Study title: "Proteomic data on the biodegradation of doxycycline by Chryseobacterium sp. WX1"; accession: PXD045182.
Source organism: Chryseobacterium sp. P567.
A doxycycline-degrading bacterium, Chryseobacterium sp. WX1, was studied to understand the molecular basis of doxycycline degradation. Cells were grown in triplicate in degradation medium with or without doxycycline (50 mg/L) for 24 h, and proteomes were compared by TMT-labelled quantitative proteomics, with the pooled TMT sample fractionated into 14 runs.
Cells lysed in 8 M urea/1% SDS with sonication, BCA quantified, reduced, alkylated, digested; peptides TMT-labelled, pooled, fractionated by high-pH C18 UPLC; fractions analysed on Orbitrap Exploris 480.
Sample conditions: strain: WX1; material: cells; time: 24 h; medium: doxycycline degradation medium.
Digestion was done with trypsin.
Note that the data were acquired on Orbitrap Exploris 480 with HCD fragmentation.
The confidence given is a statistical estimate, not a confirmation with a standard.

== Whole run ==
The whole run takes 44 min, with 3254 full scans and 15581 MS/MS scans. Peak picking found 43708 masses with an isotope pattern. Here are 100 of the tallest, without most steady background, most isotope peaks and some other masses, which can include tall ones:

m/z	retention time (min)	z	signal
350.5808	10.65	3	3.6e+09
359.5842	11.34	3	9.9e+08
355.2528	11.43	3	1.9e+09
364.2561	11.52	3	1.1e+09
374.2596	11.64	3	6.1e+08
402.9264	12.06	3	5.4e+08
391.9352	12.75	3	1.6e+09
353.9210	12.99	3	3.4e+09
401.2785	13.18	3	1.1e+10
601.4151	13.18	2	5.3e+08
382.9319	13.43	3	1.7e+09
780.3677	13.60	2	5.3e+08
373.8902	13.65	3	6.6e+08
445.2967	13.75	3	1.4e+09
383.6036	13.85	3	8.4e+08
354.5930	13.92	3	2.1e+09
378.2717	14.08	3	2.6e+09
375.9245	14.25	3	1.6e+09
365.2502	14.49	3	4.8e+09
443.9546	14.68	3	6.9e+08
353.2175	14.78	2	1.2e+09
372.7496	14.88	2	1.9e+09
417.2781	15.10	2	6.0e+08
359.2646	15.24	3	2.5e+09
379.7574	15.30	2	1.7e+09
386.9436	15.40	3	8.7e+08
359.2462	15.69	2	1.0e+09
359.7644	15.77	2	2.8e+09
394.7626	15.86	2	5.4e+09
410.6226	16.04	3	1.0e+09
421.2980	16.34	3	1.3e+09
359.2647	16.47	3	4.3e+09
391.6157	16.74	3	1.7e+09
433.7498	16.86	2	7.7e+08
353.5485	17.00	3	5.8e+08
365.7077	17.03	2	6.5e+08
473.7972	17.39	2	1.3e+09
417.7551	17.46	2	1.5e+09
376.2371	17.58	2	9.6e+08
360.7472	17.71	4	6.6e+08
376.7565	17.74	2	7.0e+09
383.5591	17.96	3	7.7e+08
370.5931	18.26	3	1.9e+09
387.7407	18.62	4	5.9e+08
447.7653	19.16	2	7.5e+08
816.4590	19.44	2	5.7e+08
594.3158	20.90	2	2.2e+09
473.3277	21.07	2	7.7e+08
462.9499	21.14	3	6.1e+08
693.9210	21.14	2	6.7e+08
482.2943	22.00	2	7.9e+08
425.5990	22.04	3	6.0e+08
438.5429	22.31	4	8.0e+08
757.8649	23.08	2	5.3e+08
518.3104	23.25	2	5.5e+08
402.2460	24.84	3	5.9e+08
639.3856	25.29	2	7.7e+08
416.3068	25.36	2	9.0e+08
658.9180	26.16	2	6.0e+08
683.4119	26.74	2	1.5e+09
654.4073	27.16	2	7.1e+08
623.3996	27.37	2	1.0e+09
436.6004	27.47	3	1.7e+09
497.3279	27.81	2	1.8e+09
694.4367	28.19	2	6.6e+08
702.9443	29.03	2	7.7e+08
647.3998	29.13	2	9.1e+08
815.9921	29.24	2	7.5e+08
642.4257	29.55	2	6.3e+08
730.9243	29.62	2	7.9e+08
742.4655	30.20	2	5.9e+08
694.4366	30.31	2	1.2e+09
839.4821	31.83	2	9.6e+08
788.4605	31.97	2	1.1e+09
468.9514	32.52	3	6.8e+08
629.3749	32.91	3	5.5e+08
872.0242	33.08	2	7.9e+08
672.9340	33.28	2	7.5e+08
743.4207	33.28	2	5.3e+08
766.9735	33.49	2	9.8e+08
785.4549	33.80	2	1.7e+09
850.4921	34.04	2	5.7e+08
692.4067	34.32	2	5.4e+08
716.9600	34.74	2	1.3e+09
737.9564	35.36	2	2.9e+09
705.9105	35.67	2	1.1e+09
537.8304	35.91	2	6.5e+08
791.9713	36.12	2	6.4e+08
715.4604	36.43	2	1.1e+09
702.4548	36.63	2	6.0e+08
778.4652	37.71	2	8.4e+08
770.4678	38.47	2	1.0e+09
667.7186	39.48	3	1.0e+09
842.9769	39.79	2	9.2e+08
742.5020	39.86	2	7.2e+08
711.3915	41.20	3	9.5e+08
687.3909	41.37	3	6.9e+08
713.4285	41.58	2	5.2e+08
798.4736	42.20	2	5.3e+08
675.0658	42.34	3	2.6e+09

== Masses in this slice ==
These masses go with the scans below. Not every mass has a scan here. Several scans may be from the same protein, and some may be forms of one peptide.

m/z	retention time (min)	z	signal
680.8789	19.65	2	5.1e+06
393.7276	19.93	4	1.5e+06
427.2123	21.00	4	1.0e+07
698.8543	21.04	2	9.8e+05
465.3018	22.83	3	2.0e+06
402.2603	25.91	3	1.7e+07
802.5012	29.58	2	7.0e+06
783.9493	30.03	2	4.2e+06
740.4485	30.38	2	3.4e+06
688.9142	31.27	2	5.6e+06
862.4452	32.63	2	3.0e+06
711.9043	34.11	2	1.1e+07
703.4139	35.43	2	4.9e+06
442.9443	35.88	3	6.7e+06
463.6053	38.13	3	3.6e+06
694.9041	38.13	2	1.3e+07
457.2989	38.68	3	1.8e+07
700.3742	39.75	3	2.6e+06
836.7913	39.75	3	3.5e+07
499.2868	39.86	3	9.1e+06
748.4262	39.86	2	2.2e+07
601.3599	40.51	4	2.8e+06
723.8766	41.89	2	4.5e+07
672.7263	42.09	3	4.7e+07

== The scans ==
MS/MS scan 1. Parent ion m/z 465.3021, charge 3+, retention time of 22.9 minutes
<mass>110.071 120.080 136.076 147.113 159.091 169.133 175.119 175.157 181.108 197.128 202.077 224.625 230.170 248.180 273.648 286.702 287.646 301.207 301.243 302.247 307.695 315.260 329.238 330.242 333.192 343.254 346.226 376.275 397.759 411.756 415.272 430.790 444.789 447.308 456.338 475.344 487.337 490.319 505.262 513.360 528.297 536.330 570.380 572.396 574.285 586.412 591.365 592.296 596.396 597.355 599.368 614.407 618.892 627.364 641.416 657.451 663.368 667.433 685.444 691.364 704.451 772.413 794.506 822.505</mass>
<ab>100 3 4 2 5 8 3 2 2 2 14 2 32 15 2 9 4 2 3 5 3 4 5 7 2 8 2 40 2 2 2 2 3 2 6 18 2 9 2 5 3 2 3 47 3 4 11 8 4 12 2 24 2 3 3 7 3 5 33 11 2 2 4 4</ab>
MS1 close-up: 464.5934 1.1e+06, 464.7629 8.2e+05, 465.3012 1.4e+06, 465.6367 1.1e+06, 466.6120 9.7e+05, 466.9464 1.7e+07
Matched peaks: imm. H 110.071 | PV-28 internal 169.133 | PV internal 197.128 | tag ion 230.170 | y3(2+) 286.702 | a1 315.260 | b1 343.254 | y1 376.275 | b6(2+) 411.756 | b2 456.338 | y2 475.344 | b3 513.360 | y3 572.396 | a4 586.412 | b4-18 596.396 | b4 614.407 | a5 657.451 | b5-18 667.433 | b5 685.444 | a6 794.506 | b6 822.505
Top hit: [TMT6plex]-ILGTAHPVK[TMT6plex] (almost certain)
Source protein: Threonine synthase (EG352_11445, A0AAD0YW29, Chryseobacterium indologenes)

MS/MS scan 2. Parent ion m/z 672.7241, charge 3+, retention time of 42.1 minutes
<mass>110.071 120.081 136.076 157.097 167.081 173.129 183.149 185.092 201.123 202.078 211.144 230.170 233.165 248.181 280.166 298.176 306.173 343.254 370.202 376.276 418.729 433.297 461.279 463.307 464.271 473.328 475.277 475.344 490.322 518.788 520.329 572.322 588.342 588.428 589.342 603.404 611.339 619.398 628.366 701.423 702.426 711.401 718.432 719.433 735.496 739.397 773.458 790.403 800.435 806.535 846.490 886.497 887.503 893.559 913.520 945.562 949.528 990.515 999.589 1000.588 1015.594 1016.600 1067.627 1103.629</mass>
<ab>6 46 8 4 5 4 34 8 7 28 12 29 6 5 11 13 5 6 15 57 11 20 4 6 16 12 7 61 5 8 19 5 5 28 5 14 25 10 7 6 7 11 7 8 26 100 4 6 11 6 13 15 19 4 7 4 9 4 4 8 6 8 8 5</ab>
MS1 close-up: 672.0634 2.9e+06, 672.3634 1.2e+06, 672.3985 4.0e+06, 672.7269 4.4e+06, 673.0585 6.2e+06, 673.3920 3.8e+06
Matched peaks: imm. F 120.081 | IS-28 internal 173.129 | PI-28 internal 183.149 | IS internal 201.123 | PI internal 211.144 | tag ion 230.170 | PIS-18 internal 280.166 | PIS internal 298.176 | y1 376.276 | b2 464.271 | y2 475.344 | y3 588.428 | b3 611.339 | a4 711.401 | y4 735.496 | b4 739.397 | y5 806.535 | y6 893.559 | b6 949.528 | y8 1067.627
Top hit: [TMT6plex]-SFFQPISSSAFIVK[TMT6plex] (almost certain)
Source protein: Decarboxylase (EU348_10550, A0A411DMT8, Chryseobacterium indologenes)

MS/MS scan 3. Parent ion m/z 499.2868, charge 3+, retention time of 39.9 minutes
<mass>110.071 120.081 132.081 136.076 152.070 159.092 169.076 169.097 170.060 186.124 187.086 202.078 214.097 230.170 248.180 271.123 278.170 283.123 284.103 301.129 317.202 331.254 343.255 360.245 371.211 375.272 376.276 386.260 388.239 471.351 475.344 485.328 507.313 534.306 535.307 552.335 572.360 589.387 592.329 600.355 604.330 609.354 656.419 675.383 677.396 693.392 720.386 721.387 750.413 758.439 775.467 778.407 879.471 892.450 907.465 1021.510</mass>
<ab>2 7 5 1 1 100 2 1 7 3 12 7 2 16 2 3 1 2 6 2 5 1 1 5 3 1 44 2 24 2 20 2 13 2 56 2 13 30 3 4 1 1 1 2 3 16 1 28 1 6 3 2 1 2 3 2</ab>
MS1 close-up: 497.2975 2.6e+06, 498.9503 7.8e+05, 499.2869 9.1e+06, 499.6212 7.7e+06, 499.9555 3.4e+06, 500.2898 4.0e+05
Matched peaks: imm. F 120.081 | imm. W 159.092 | tag ion 230.170 | WN internal 301.129 | b1 317.202 | a2 360.245 | y1 376.276 | b2 388.239 | y2 475.344 | a3 507.313 | b3 535.307 | y3-17 572.360 | y3 589.387 | a4 693.392 | b4 721.387 | y4-17 758.439 | y4 775.467 | a5 879.471 | b5 907.465 | b6 1021.510
Top hit: [TMT6plex]-SAFWWNVK[TMT6plex] (almost certain)
Source protein: DUF4294 domain-containing protein (EU348_21200, A0A411DTA9, Chryseobacterium indologenes)

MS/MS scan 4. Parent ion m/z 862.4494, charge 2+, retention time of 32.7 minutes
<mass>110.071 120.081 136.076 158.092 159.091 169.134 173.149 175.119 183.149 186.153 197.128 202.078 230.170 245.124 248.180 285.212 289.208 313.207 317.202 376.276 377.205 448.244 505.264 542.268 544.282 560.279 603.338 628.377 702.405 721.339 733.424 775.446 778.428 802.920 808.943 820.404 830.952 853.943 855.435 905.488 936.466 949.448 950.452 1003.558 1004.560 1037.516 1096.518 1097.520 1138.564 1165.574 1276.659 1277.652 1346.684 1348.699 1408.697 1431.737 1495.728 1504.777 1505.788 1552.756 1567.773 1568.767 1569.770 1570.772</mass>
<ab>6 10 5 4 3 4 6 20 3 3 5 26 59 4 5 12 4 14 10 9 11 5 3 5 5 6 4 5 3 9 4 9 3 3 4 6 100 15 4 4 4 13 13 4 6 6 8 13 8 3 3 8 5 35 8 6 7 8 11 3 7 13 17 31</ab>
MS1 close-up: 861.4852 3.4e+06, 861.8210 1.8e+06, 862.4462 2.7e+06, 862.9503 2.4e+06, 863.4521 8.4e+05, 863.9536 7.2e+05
Matched peaks: imm. F 120.081 | y1-17 158.092 | y1 175.119 | tag ion 230.170 | y2-17 245.124 | a1 289.208 | b1 317.202 | b2 448.244 | b3 505.264 | y6 628.377 | b5 721.339 | y7 775.446 | b6 820.404 | b7 949.448 | b7 M+1 950.452 | y9 1003.558 | b8 1096.518 | y12 1276.659
Top hit: [TMT6plex]-SMGSEVEFPVVASR (almost certain)
Source protein: Hydrolase Nlp/P60 (EU348_01870, A0A411DHW9, Chryseobacterium indologenes)

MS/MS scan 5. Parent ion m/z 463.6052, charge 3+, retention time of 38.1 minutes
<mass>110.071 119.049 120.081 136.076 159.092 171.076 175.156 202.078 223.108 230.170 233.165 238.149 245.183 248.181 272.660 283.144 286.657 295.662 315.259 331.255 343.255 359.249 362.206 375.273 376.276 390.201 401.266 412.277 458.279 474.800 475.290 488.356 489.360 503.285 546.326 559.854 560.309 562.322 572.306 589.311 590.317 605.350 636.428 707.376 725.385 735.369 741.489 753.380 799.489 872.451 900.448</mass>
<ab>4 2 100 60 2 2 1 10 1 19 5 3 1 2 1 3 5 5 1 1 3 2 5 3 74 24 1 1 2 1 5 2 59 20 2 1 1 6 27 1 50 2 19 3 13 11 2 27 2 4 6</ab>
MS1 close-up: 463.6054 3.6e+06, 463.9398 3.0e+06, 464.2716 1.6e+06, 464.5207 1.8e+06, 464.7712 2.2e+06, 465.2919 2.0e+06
Matched peaks: imm. F 120.081 | imm. Y 136.076 | tag ion 230.170 | y2(2+) 245.183 | y1-17 359.249 | a1 362.206 | y1 376.276 | b1 390.201 | a2 475.290 | y2 489.360 | b2 503.285 | a3 562.322 | b3-18 572.306 | b3 590.317 | y3 636.428 | a4 725.385 | b4-18 735.369 | b4 753.380 | y4 799.489 | a5 872.451 | b5 900.448
Top hit: [TMT6plex]-C[Carbamidomethyl]LSYFLK[TMT6plex] (almost certain)
Source protein: Threonine synthase (EG352_11445, A0AAD0YW29, Chryseobacterium indologenes)

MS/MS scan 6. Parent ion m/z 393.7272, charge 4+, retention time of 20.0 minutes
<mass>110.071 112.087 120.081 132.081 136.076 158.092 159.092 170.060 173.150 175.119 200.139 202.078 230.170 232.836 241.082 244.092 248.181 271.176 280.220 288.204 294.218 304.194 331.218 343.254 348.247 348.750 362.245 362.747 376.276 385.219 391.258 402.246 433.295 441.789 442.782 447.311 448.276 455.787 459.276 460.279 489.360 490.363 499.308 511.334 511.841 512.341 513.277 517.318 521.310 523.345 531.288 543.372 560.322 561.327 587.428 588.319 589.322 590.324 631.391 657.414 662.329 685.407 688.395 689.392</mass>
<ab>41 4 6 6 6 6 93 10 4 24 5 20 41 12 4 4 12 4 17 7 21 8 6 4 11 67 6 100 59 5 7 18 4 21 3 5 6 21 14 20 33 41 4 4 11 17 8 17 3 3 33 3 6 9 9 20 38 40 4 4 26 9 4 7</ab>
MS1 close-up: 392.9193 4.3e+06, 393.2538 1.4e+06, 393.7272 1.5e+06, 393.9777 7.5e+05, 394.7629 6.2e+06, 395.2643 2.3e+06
Matched peaks: imm. H 110.071 | imm. R-17 112.087 | y1-17 158.092 | imm. W 159.092 | y1 175.119 | tag ion 230.170 | y2-17 271.176 | y2 288.204 | b1(2+) 294.218 | b3(3+) 304.194 | b2(2+) 362.747 | y3-17 385.219 | y3 402.246 | b3(2+) 455.787 | y4-18 513.277 | b4(2+) 521.310 | y4 531.288 | b1 587.428 | y5 662.329
Top hit: [TMT6plex]-K[TMT6plex]HWMENIR (almost certain)
Source protein: Valine--tRNA ligase (valS, A0A1N7QT13, Chryseobacterium gambrini)

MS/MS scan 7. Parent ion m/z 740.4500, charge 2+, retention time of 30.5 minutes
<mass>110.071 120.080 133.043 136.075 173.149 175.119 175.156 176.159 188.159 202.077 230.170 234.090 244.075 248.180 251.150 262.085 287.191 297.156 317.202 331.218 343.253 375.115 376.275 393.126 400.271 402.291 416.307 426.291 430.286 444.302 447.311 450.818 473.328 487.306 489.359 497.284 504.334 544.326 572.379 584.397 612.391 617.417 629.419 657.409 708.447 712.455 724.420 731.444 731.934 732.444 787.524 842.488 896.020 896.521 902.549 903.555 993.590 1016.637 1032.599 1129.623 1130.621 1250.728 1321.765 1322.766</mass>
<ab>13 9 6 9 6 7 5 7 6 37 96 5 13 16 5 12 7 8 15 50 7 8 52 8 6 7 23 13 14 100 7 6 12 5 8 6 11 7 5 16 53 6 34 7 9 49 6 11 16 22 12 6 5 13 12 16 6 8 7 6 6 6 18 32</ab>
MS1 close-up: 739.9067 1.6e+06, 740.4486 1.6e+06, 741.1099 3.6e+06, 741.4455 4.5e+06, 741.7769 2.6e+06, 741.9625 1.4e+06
Matched peaks: imm. Y 136.075 | tag ion 230.170 | b1 287.191 | y1 376.275 | precursor-18(2+) 731.444 | precursor-17(2+) 731.934 | b7 842.488
Top hit: [TMT6plex]-GQGLGLSYVK[TMT6plex] (about even); or [TMT6plex]-ISSQFAIQK[TMT6plex] (less likely)
The evidence is split between these peptides.
Source protein: histidine kinase (EU348_17770, A0A411DRG4, Chryseobacterium indologenes), if the peptide is right

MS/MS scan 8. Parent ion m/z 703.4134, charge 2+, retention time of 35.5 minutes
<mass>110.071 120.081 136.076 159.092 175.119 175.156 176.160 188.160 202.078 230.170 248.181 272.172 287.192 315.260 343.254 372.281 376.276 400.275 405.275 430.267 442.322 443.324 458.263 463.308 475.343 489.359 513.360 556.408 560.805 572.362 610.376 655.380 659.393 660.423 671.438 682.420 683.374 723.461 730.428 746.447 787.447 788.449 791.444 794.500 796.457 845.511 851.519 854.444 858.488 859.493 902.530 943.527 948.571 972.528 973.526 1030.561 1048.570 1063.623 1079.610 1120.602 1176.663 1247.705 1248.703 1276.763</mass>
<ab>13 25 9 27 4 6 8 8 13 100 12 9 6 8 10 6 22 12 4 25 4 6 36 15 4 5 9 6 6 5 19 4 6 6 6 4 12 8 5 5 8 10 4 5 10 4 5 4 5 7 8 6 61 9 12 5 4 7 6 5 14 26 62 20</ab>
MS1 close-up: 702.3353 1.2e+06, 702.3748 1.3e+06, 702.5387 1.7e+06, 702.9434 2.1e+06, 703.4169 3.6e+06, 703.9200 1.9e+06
Matched peaks: imm. F 120.081 | tag ion 230.170 | y1 376.276 | a2 430.267 | b2 458.263 | y2 463.308 | y3 610.376 | a5 655.380 | b5 683.374 | y4 723.461 | y5 794.500 | b6 796.457 | y6 851.519 | b7 943.527 | y7 948.571 | b8 1030.561 | y8 1079.610
Top hit: [TMT6plex]-PMPGAIFSK[TMT6plex] (highly likely)
Source protein: DUF4872 domain-containing protein (EG352_13320, A0AAD1DWV7, Chryseobacterium indologenes)

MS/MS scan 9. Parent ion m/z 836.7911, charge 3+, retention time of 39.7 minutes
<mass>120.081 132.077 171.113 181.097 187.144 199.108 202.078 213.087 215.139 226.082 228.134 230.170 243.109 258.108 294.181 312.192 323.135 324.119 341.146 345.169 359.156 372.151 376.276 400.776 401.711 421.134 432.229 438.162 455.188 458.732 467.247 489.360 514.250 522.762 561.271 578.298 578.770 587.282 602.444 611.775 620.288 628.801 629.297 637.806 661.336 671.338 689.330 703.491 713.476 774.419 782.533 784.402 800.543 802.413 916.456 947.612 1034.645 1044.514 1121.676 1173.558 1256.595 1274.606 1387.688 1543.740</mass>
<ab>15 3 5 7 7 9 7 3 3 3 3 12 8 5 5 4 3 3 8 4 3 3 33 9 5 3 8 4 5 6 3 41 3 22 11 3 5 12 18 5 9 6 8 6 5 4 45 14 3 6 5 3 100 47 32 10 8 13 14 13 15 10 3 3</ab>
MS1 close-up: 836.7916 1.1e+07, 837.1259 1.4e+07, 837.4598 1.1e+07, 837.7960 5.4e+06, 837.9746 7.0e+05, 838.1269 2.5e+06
Matched peaks: imm. F 120.081 | PT-28 internal 171.113 | PT-18 internal 181.097 | TI-28 internal 187.144 | PT internal 199.108 | TI internal 215.139 | LN internal 228.134 | tag ion 230.170 | NQ internal 243.109 | EQ internal 258.108 | PTI-18 internal 294.181 | PTI internal 312.192 | QET-18 internal 341.146 | QET internal 359.156 | NQE internal 372.151 | y1 376.276 | y5(2+) 400.776 | b2 432.229 | y2 489.360 | b3 561.271 | y3 602.444 | a4 661.336 | b4 689.330 | y4 703.491 | a5 774.419 | y5-18 782.533 | b5-18 784.402 | y5 800.543 | b5 802.413 | b6 916.456 | y6 947.612 | y7 1034.645 | b7 1044.514 | y8 1121.676 | b8 1173.558 | b9-18 1256.595 | b9 1274.606 | b10 1387.688 | b12-18 1543.740
Top hit: [TMT6plex]-SDEQLNQETISSFPTILK[TMT6plex] (almost certain)
Source protein: DUF1572 domain-containing protein (EU348_01275, A0A411DHK4, Chryseobacterium indologenes)

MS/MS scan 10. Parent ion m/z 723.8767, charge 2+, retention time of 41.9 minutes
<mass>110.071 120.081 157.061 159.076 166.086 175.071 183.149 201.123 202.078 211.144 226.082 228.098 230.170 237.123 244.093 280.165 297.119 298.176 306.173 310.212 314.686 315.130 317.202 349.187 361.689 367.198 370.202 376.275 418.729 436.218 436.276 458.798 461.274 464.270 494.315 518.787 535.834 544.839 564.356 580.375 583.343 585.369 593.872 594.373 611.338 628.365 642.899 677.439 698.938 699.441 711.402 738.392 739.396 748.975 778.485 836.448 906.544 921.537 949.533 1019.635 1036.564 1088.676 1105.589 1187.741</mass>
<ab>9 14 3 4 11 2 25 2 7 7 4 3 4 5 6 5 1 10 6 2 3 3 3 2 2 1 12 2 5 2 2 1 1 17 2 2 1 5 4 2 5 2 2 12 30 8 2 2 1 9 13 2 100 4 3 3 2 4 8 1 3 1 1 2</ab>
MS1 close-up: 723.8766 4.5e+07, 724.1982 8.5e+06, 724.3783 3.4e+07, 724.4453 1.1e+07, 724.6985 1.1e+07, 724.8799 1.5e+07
Compared with scan 2, this peptide measures about 569.41 Da lighter. Recurring here: that scan's b2, b3, b4 and b6. Moved by the same mass: scan 2's y4 to 166.086 (y1 here), y5 to 237.123 (y2 here).
Matched peaks: imm. F 120.081 | SS-18 internal 157.061 | SA internal 159.076 | y1 166.086 | SS internal 175.071 | PI-28 internal 183.149 | IS internal 201.123 | PI internal 211.144 | tag ion 230.170 | y2 237.123 | PIS-18 internal 280.165 | PIS internal 298.176 | b1 317.202 | a2 436.276 | b2 464.270 | a3 583.343 | b3 611.338 | a4 711.402 | b4 739.396 | b5 836.448 | a6 921.537 | b6 949.533 | b7 1036.564 | b8-18 1105.589
Top hit: [TMT6plex]-SFFQPISSSAF (almost certain)
Source protein: Decarboxylase (EU348_10550, A0A411DMT8, Chryseobacterium indologenes)

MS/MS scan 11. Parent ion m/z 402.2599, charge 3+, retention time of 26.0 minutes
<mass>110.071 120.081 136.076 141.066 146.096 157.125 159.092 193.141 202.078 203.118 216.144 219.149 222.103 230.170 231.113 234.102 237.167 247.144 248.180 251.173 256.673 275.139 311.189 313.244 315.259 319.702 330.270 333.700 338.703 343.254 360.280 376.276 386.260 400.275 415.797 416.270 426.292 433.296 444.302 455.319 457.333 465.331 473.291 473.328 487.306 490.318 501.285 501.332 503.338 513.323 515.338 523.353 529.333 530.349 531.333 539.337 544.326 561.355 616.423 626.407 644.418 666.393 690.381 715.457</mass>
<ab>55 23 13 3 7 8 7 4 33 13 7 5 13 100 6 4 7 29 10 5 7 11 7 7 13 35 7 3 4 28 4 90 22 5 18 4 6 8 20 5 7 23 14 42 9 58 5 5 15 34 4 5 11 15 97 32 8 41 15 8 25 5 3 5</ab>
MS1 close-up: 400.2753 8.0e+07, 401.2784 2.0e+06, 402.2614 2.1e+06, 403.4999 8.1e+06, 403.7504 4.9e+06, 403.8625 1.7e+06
Matched peaks: tag ion 230.170 | a1 315.259 | b1 343.254 | y1 376.276 | b2-18 426.292 | b2 444.302 | y2-17 473.291 | y2 490.318 | a3 503.338 | b3-18 513.323 | b3 531.333 | y3-17 544.326 | y3 561.355 | a4 616.423 | b4-18 626.407 | b4 644.418 | b5 715.457
Top hit: [TMT6plex]-LTSIANK[TMT6plex] (highly likely)
Source protein: histidine kinase (EU348_17770, A0A411DRG4, Chryseobacterium indologenes)

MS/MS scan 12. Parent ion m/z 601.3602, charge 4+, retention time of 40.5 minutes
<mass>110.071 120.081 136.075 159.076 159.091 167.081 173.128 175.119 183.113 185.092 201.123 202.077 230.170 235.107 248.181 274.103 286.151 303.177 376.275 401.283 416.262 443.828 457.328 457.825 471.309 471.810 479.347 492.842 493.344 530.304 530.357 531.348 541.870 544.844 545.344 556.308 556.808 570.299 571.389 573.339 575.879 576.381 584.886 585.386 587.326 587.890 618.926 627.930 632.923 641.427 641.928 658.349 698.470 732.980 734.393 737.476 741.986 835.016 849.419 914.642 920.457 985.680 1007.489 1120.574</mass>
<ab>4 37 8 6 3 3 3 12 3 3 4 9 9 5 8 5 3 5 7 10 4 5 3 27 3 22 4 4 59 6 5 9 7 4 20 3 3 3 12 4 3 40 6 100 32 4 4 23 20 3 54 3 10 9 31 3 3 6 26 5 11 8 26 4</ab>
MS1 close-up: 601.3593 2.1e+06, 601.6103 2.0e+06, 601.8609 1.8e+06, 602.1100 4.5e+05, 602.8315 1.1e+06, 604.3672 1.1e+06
Matched peaks: imm. F 120.081 | SA internal 159.076 | PS-18 internal 167.081 | SL-28 internal 173.128 | y1 175.119 | SL-18 internal 183.113 | PS internal 185.092 | SL internal 201.123 | tag ion 230.170 | SAD internal 274.103 | y2-17 286.151 | y2 303.177 | b3(2+) 401.283 | y3 416.262 | b4(2+) 457.825 | b5(2+) 493.344 | y4 530.304 | b6(2+) 541.870 | y5-17 570.299 | b7-18(2+) 576.381 | b7(2+) 585.386 | y5 587.326 | b8-18(2+) 632.923 | b8(2+) 641.928 | b9(2+) 698.470 | b10-18(2+) 732.980 | y6 734.393 | b10(2+) 741.986 | b12(2+) 835.016 | y7 849.419 | b4 914.642 | y8 920.457 | b5 985.680 | y9 1007.489 | y10 1120.574
Top hit: [TMT6plex]-TK[TMT6plex]LIAPSLLSADFGNLQR (almost certain)
Source protein: Ribulose-phosphate 3-epimerase (rpe, A0A1Z3VZC5, Chryseobacterium indologenes)

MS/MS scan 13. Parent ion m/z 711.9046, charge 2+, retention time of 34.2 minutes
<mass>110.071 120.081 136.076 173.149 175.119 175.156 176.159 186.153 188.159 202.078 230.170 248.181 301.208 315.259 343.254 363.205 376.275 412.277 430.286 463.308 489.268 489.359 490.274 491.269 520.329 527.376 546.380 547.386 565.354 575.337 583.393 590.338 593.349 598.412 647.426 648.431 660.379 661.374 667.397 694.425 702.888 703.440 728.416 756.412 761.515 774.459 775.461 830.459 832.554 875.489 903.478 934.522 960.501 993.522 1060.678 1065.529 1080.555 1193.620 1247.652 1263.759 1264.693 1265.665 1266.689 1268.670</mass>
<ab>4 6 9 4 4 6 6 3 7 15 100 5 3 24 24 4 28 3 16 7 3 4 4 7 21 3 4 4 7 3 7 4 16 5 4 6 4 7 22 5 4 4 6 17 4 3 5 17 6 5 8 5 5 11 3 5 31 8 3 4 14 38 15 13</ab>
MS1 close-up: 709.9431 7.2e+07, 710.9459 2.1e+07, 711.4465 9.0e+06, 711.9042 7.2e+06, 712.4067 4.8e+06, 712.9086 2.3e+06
Matched peaks: imm. F 120.081 | imm. Y 136.076 | tag ion 230.170 | a1 315.259 | b1 343.254 | y1 376.275 | b2-18 412.277 | b2 430.286 | y2 463.308 | y3 520.329 | a3 565.354 | b3-18 575.337 | b3 593.349 | y4 667.397 | a4 728.416 | b4 756.412 | y5 830.459 | a5 875.489 | b5 903.478 | b6 960.501 | y6 993.522 | y7 1080.555
Top hit: [TMT6plex]-ISYYFGSK[TMT6plex] (almost certain)
Source protein: TetR/AcrR family transcriptional regulator (EU348_03485, A0A411DIR8, Chryseobacterium indologenes)

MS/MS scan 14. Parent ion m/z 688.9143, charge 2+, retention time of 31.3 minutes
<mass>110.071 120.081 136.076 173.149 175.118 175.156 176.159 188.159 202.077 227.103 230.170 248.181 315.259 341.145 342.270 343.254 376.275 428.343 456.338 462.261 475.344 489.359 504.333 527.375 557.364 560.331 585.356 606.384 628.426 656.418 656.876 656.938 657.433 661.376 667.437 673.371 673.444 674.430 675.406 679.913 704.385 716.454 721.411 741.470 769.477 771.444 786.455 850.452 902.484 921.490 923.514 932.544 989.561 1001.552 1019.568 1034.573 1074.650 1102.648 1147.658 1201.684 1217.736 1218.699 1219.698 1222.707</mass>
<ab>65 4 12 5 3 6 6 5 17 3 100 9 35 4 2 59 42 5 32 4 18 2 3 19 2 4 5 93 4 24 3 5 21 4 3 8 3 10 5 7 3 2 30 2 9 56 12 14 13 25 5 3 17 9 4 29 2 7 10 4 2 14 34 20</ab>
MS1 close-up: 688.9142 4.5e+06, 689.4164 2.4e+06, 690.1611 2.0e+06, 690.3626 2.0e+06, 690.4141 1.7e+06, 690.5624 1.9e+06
Matched peaks: tag ion 230.170 | a1 315.259 | b1 343.254 | y1 376.275 | a2 428.343 | b2 456.338 | y2 475.344 | b3 527.375 | y3 606.384 | a4 628.426 | b4 656.418 | precursor-18(2+) 679.913 | y4-17 704.385 | y4 721.411 | b5 771.444 | y5 850.452 | b6 902.484 | y6 921.490 | b7 1001.552 | y7 1034.573
Top hit: [TMT6plex]-IIAEN[Deamidated]MVK[TMT6plex] (almost certain)
Source protein: Dihydrolipoamide acetyltransferase component of pyruvate dehydrogenase complex (EG352_04380, A0AAD0YYC0, Chryseobacterium indologenes)

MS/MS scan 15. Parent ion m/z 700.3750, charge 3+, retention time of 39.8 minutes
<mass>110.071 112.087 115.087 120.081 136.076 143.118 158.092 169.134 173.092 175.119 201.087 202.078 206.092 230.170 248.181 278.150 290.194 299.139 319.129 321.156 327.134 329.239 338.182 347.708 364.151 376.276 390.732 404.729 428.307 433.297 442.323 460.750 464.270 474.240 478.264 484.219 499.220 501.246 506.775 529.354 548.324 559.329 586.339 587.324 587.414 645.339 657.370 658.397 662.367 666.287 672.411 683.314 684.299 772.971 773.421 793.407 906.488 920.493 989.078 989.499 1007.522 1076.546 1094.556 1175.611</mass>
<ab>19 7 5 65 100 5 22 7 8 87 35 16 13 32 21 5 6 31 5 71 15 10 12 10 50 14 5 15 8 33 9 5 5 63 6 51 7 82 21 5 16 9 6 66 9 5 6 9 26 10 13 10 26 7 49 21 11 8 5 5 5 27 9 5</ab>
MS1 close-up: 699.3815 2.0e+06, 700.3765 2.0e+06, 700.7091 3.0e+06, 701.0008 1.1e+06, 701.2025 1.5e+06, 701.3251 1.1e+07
Matched peaks: imm. F 120.081 | tag ion 230.170 | b1 329.239 | y1 376.276 | b2 428.307 | y2 433.297 | b3 529.354 | y3 548.324 | y4-17 645.339 | b4 658.397 | y4 662.367 | b5 773.421 | y5 793.407 | y6 906.488 | b6 920.493 | b7 1007.522 | b8-18 1076.546 | b8 1094.556 | b9-18 1175.611
Top hit: [TMT6plex]-VVTEDFSSVLMNDGK[TMT6plex] (almost certain)
Source protein: Hydrolase Nlp/P60 (EU348_01870, A0A411DHW9, Chryseobacterium indologenes)

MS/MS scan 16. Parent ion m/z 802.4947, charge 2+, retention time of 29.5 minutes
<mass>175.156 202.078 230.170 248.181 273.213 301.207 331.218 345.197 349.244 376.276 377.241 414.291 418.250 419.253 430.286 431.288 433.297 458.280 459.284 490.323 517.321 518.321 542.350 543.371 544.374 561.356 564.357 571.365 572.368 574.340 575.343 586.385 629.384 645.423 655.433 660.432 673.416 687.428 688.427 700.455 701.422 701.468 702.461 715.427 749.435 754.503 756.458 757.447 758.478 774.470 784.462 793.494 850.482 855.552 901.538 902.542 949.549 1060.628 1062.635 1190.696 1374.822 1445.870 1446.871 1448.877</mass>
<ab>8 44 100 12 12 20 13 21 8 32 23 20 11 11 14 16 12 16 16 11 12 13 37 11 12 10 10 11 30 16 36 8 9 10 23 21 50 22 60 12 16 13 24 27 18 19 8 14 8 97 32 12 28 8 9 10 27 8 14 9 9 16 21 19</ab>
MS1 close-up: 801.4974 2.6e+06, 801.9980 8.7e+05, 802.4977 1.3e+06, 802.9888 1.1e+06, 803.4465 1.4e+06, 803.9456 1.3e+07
Matched peaks: tag ion 230.170 | a1 273.213 | b1 301.207 | y1 376.276 | b2 414.291 | b3 542.350 | y3 564.357 | b4 655.433 | y5 749.435 | b5 754.503 | precursor-18(2+) 793.494 | y6 850.482 | b6 855.552 | y7 949.549 | y8 1062.635 | y9 1190.696
Top hit: [TMT6plex]-ALQIVTGQSTK[TMT6plex] (almost certain)
Source protein: DUF5777 domain-containing protein (EU348_02390, A0A411DI93, Chryseobacterium indologenes)

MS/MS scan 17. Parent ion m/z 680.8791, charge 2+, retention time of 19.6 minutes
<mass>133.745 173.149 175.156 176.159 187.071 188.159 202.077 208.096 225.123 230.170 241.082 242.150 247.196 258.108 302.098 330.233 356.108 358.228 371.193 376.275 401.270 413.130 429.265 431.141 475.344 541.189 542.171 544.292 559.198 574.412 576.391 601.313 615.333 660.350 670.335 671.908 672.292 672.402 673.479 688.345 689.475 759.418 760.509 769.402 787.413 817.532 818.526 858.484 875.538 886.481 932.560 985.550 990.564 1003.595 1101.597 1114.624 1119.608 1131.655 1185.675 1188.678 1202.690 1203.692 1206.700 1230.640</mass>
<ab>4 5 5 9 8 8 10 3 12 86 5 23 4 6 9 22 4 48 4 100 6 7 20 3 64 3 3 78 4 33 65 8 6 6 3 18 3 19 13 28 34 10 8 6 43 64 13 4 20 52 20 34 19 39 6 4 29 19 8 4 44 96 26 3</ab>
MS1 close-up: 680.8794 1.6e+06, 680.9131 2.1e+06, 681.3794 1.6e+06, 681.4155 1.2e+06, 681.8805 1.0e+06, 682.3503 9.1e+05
Matched peaks: b2-17 225.123 | tag ion 230.170 | b2 242.150 | EDG internal 302.098 | b3 371.193 | y1 376.275 | y6-18(2+) 429.265 | EDGE internal 431.141 | y2 475.344 | y3 576.391 | y9-18(2+) 615.333 | y4 689.475 | y6 875.538 | y7 990.564 | y8-18 1101.597 | y8 1119.608 | y9-17 1230.640
Top hit: IQEDGEITVK[TMT6plex] (almost certain)
Source protein: Long-chain fatty acid--CoA ligase (EU348_08450, A0A411DLF2, Chryseobacterium indologenes)

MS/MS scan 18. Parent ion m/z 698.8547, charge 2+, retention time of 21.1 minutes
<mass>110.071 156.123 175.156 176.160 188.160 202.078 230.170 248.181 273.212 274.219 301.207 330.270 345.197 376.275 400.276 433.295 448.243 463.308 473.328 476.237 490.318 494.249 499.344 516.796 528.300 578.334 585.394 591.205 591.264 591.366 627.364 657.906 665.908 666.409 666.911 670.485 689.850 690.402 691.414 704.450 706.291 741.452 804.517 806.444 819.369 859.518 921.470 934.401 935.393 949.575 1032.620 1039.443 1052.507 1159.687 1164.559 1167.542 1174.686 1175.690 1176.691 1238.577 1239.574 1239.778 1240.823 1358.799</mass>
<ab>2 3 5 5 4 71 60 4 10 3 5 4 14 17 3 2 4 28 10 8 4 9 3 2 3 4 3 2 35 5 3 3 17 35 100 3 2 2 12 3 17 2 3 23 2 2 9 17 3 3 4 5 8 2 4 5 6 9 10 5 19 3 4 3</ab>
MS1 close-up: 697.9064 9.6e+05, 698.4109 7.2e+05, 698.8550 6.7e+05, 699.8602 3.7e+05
Matched peaks: tag ion 230.170 | b1 345.197 | y1 376.275 | a2 448.243 | y2 463.308 | b2 476.237 | y3 578.334 | b3 591.264 | precursor-18(2+) 689.850 | y4 691.414 | b4 706.291 | y5 806.444 | b5 819.369 | y6 921.470 | b6 934.401 | y7 1052.507
Top hit: [TMT6plex]-DMN[Deamidated]DLDSK[TMT6plex] (almost certain)
Source protein: DUF4294 domain-containing protein (EU348_21200, A0A411DTA9, Chryseobacterium indologenes)

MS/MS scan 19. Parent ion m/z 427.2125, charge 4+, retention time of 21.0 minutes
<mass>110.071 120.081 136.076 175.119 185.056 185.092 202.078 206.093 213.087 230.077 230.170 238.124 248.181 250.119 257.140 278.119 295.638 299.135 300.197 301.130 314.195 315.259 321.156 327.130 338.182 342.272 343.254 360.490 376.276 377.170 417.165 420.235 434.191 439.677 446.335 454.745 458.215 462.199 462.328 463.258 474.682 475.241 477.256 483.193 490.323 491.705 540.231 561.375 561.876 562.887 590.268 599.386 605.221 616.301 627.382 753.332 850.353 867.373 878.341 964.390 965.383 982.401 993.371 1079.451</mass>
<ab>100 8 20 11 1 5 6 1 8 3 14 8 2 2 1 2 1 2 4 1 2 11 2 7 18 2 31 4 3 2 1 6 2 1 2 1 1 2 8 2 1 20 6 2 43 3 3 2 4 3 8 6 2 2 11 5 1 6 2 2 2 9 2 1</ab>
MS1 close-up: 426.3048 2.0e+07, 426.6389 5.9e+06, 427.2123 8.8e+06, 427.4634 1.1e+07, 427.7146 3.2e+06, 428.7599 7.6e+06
Matched peaks: imm. H 110.071 | imm. F 120.081 | imm. Y 136.076 | y1 175.119 | PD-28 internal 185.092 | PD internal 213.087 | DN internal 230.077 | tag ion 230.170 | y3(2+) 238.124 | y4(2+) 295.638 | HY internal 301.130 | b3(2+) 314.195 | a1 315.259 | y2-17 321.156 | PDN internal 327.130 | y2 338.182 | b1 343.254 | y8(3+) 360.490 | y5(2+) 377.170 | b5(2+) 420.235 | y6(2+) 434.191 | y3-17 458.215 | a2 462.328 | y3 475.241 | b6(2+) 477.256 | y7-17(2+) 483.193 | b2 490.323 | y7(2+) 491.705 | y8(2+) 540.231 | y4 590.268 | a3 599.386 | PDNYD internal 605.221 | b8(2+) 616.301 | b3 627.382 | y5 753.332 | y6-17 850.353 | y6 867.373 | y7-18 964.390 | y7-17 965.383 | y7 982.401 | y8 1079.451
Top hit: [TMT6plex]-IFHPDNYDHYR (almost certain)
Source protein: Decarboxylase (EU348_10550, A0A411DMT8, Chryseobacterium indologenes)

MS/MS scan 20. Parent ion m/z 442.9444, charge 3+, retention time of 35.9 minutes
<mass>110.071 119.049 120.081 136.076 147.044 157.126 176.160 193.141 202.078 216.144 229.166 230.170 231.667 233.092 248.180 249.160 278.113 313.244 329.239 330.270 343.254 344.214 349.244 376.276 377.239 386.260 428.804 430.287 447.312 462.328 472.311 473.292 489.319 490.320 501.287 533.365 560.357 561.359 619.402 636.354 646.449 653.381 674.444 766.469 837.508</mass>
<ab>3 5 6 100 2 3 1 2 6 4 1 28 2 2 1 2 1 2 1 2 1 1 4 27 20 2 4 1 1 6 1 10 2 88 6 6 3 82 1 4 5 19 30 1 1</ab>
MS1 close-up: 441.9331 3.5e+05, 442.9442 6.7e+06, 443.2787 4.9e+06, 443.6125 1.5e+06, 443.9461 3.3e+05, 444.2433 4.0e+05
Matched peaks: imm. F 120.081 | imm. Y 136.076 | tag ion 230.170 | YN internal 278.113 | a1 349.244 | y1 376.276 | b1 377.239 | a2 462.328 | b2-18 472.311 | y2-17 473.292 | b2 490.320 | a3 533.365 | b3 561.359 | y3-17 636.354 | a4 646.449 | y3 653.381 | b4 674.444 | y4 766.469 | b5 837.508
Top hit: [TMT6plex]-FIALYNK[TMT6plex] (almost certain)
Source protein: Long-chain fatty acid--CoA ligase (EU348_08450, A0A411DLF2, Chryseobacterium indologenes)

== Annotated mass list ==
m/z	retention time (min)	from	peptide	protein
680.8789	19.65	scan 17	IQEDGEITVK[TMT6plex]	Long-chain fatty acid--CoA ligase (A0A411DLF2)
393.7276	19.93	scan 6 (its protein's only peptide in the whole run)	[TMT6plex]-K[TMT6plex]HWMENIR	valS (rests on one peptide)
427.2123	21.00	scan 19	[TMT6plex]-IFHPDNYDHYR	Decarboxylase (A0A411DMT8)
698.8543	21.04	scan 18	[TMT6plex]-DMN[Deamidated]DLDSK[TMT6plex]	DUF4294 domain-containing protein (A0A411DTA9)
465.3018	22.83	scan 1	[TMT6plex]-ILGTAHPVK[TMT6plex]	Threonine synthase (A0AAD0YW29)
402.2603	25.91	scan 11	[TMT6plex]-LTSIANK[TMT6plex]	histidine kinase (A0A411DRG4)
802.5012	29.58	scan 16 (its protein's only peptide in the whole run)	[TMT6plex]-ALQIVTGQSTK[TMT6plex]	DUF5777 domain-containing protein (A0A411DI93) (rests on one peptide)
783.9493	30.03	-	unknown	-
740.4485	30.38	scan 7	[TMT6plex]-GQGLGLSYVK[TMT6plex] (uncertain)	histidine kinase (A0A411DRG4), if the peptide is right
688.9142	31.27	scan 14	[TMT6plex]-IIAEN[Deamidated]MVK[TMT6plex]	Dihydrolipoamide acetyltransferase component of pyruvate dehydrogenase complex (A0AAD0YYC0)
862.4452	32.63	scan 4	[TMT6plex]-SMGSEVEFPVVASR	Hydrolase Nlp/P60 (A0A411DHW9)
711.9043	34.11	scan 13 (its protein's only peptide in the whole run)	[TMT6plex]-ISYYFGSK[TMT6plex]	TetR/AcrR family transcriptional regulator (A0A411DIR8) (rests on one peptide)
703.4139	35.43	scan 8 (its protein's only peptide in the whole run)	[TMT6plex]-PMPGAIFSK[TMT6plex]	DUF4872 domain-containing protein (A0AAD1DWV7) (rests on one peptide)
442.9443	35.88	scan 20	[TMT6plex]-FIALYNK[TMT6plex]	Long-chain fatty acid--CoA ligase (A0A411DLF2)
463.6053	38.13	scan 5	[TMT6plex]-C[Carbamidomethyl]LSYFLK[TMT6plex]	Threonine synthase (A0AAD0YW29)
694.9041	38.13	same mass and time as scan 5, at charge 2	[TMT6plex]-C[Carbamidomethyl]LSYFLK[TMT6plex]	Threonine synthase (A0AAD0YW29)
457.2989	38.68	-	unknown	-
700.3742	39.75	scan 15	[TMT6plex]-VVTEDFSSVLMNDGK[TMT6plex]	Hydrolase Nlp/P60 (A0A411DHW9)
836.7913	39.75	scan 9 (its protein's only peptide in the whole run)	[TMT6plex]-SDEQLNQETISSFPTILK[TMT6plex]	DUF1572 domain-containing protein (A0A411DHK4) (rests on one peptide)
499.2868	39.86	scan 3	[TMT6plex]-SAFWWNVK[TMT6plex]	DUF4294 domain-containing protein (A0A411DTA9)
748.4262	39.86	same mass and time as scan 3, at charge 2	[TMT6plex]-SAFWWNVK[TMT6plex]	DUF4294 domain-containing protein (A0A411DTA9)
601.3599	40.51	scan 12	[TMT6plex]-TK[TMT6plex]LIAPSLLSADFGNLQR	rpe
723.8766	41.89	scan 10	[TMT6plex]-SFFQPISSSAF	Decarboxylase (A0A411DMT8)
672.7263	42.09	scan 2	[TMT6plex]-SFFQPISSSAFIVK[TMT6plex]	Decarboxylase (A0A411DMT8)

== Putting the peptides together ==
- Scans 1 and 5: 2 peptides of Threonine synthase (EG352_11445, A0AAD0YW29, Chryseobacterium indologenes). These scans cover residues 117-123 and 379-387 of its 434 residues.
- Scans 2, 10 and 19: 3 peptides of Decarboxylase (EU348_10550, A0A411DMT8, Chryseobacterium indologenes). These scans cover residues 26-36 and 329-342 of its 508 residues.
- Scans 3 and 18: 2 peptides of DUF4294 domain-containing protein (EU348_21200, A0A411DTA9, Chryseobacterium indologenes). These scans cover residues 115-122 and 178-185 of its 234 residues.
- Scans 4 and 15: 2 peptides of Hydrolase Nlp/P60 (EU348_01870, A0A411DHW9, Chryseobacterium indologenes). These scans cover residues 76-90 and 94-107 of its 238 residues.
- Scans 17 and 20: 2 peptides of Long-chain fatty acid--CoA ligase (EU348_08450, A0A411DLF2, Chryseobacterium indologenes). These scans cover residues 398-407 and 580-586 of its 592 residues.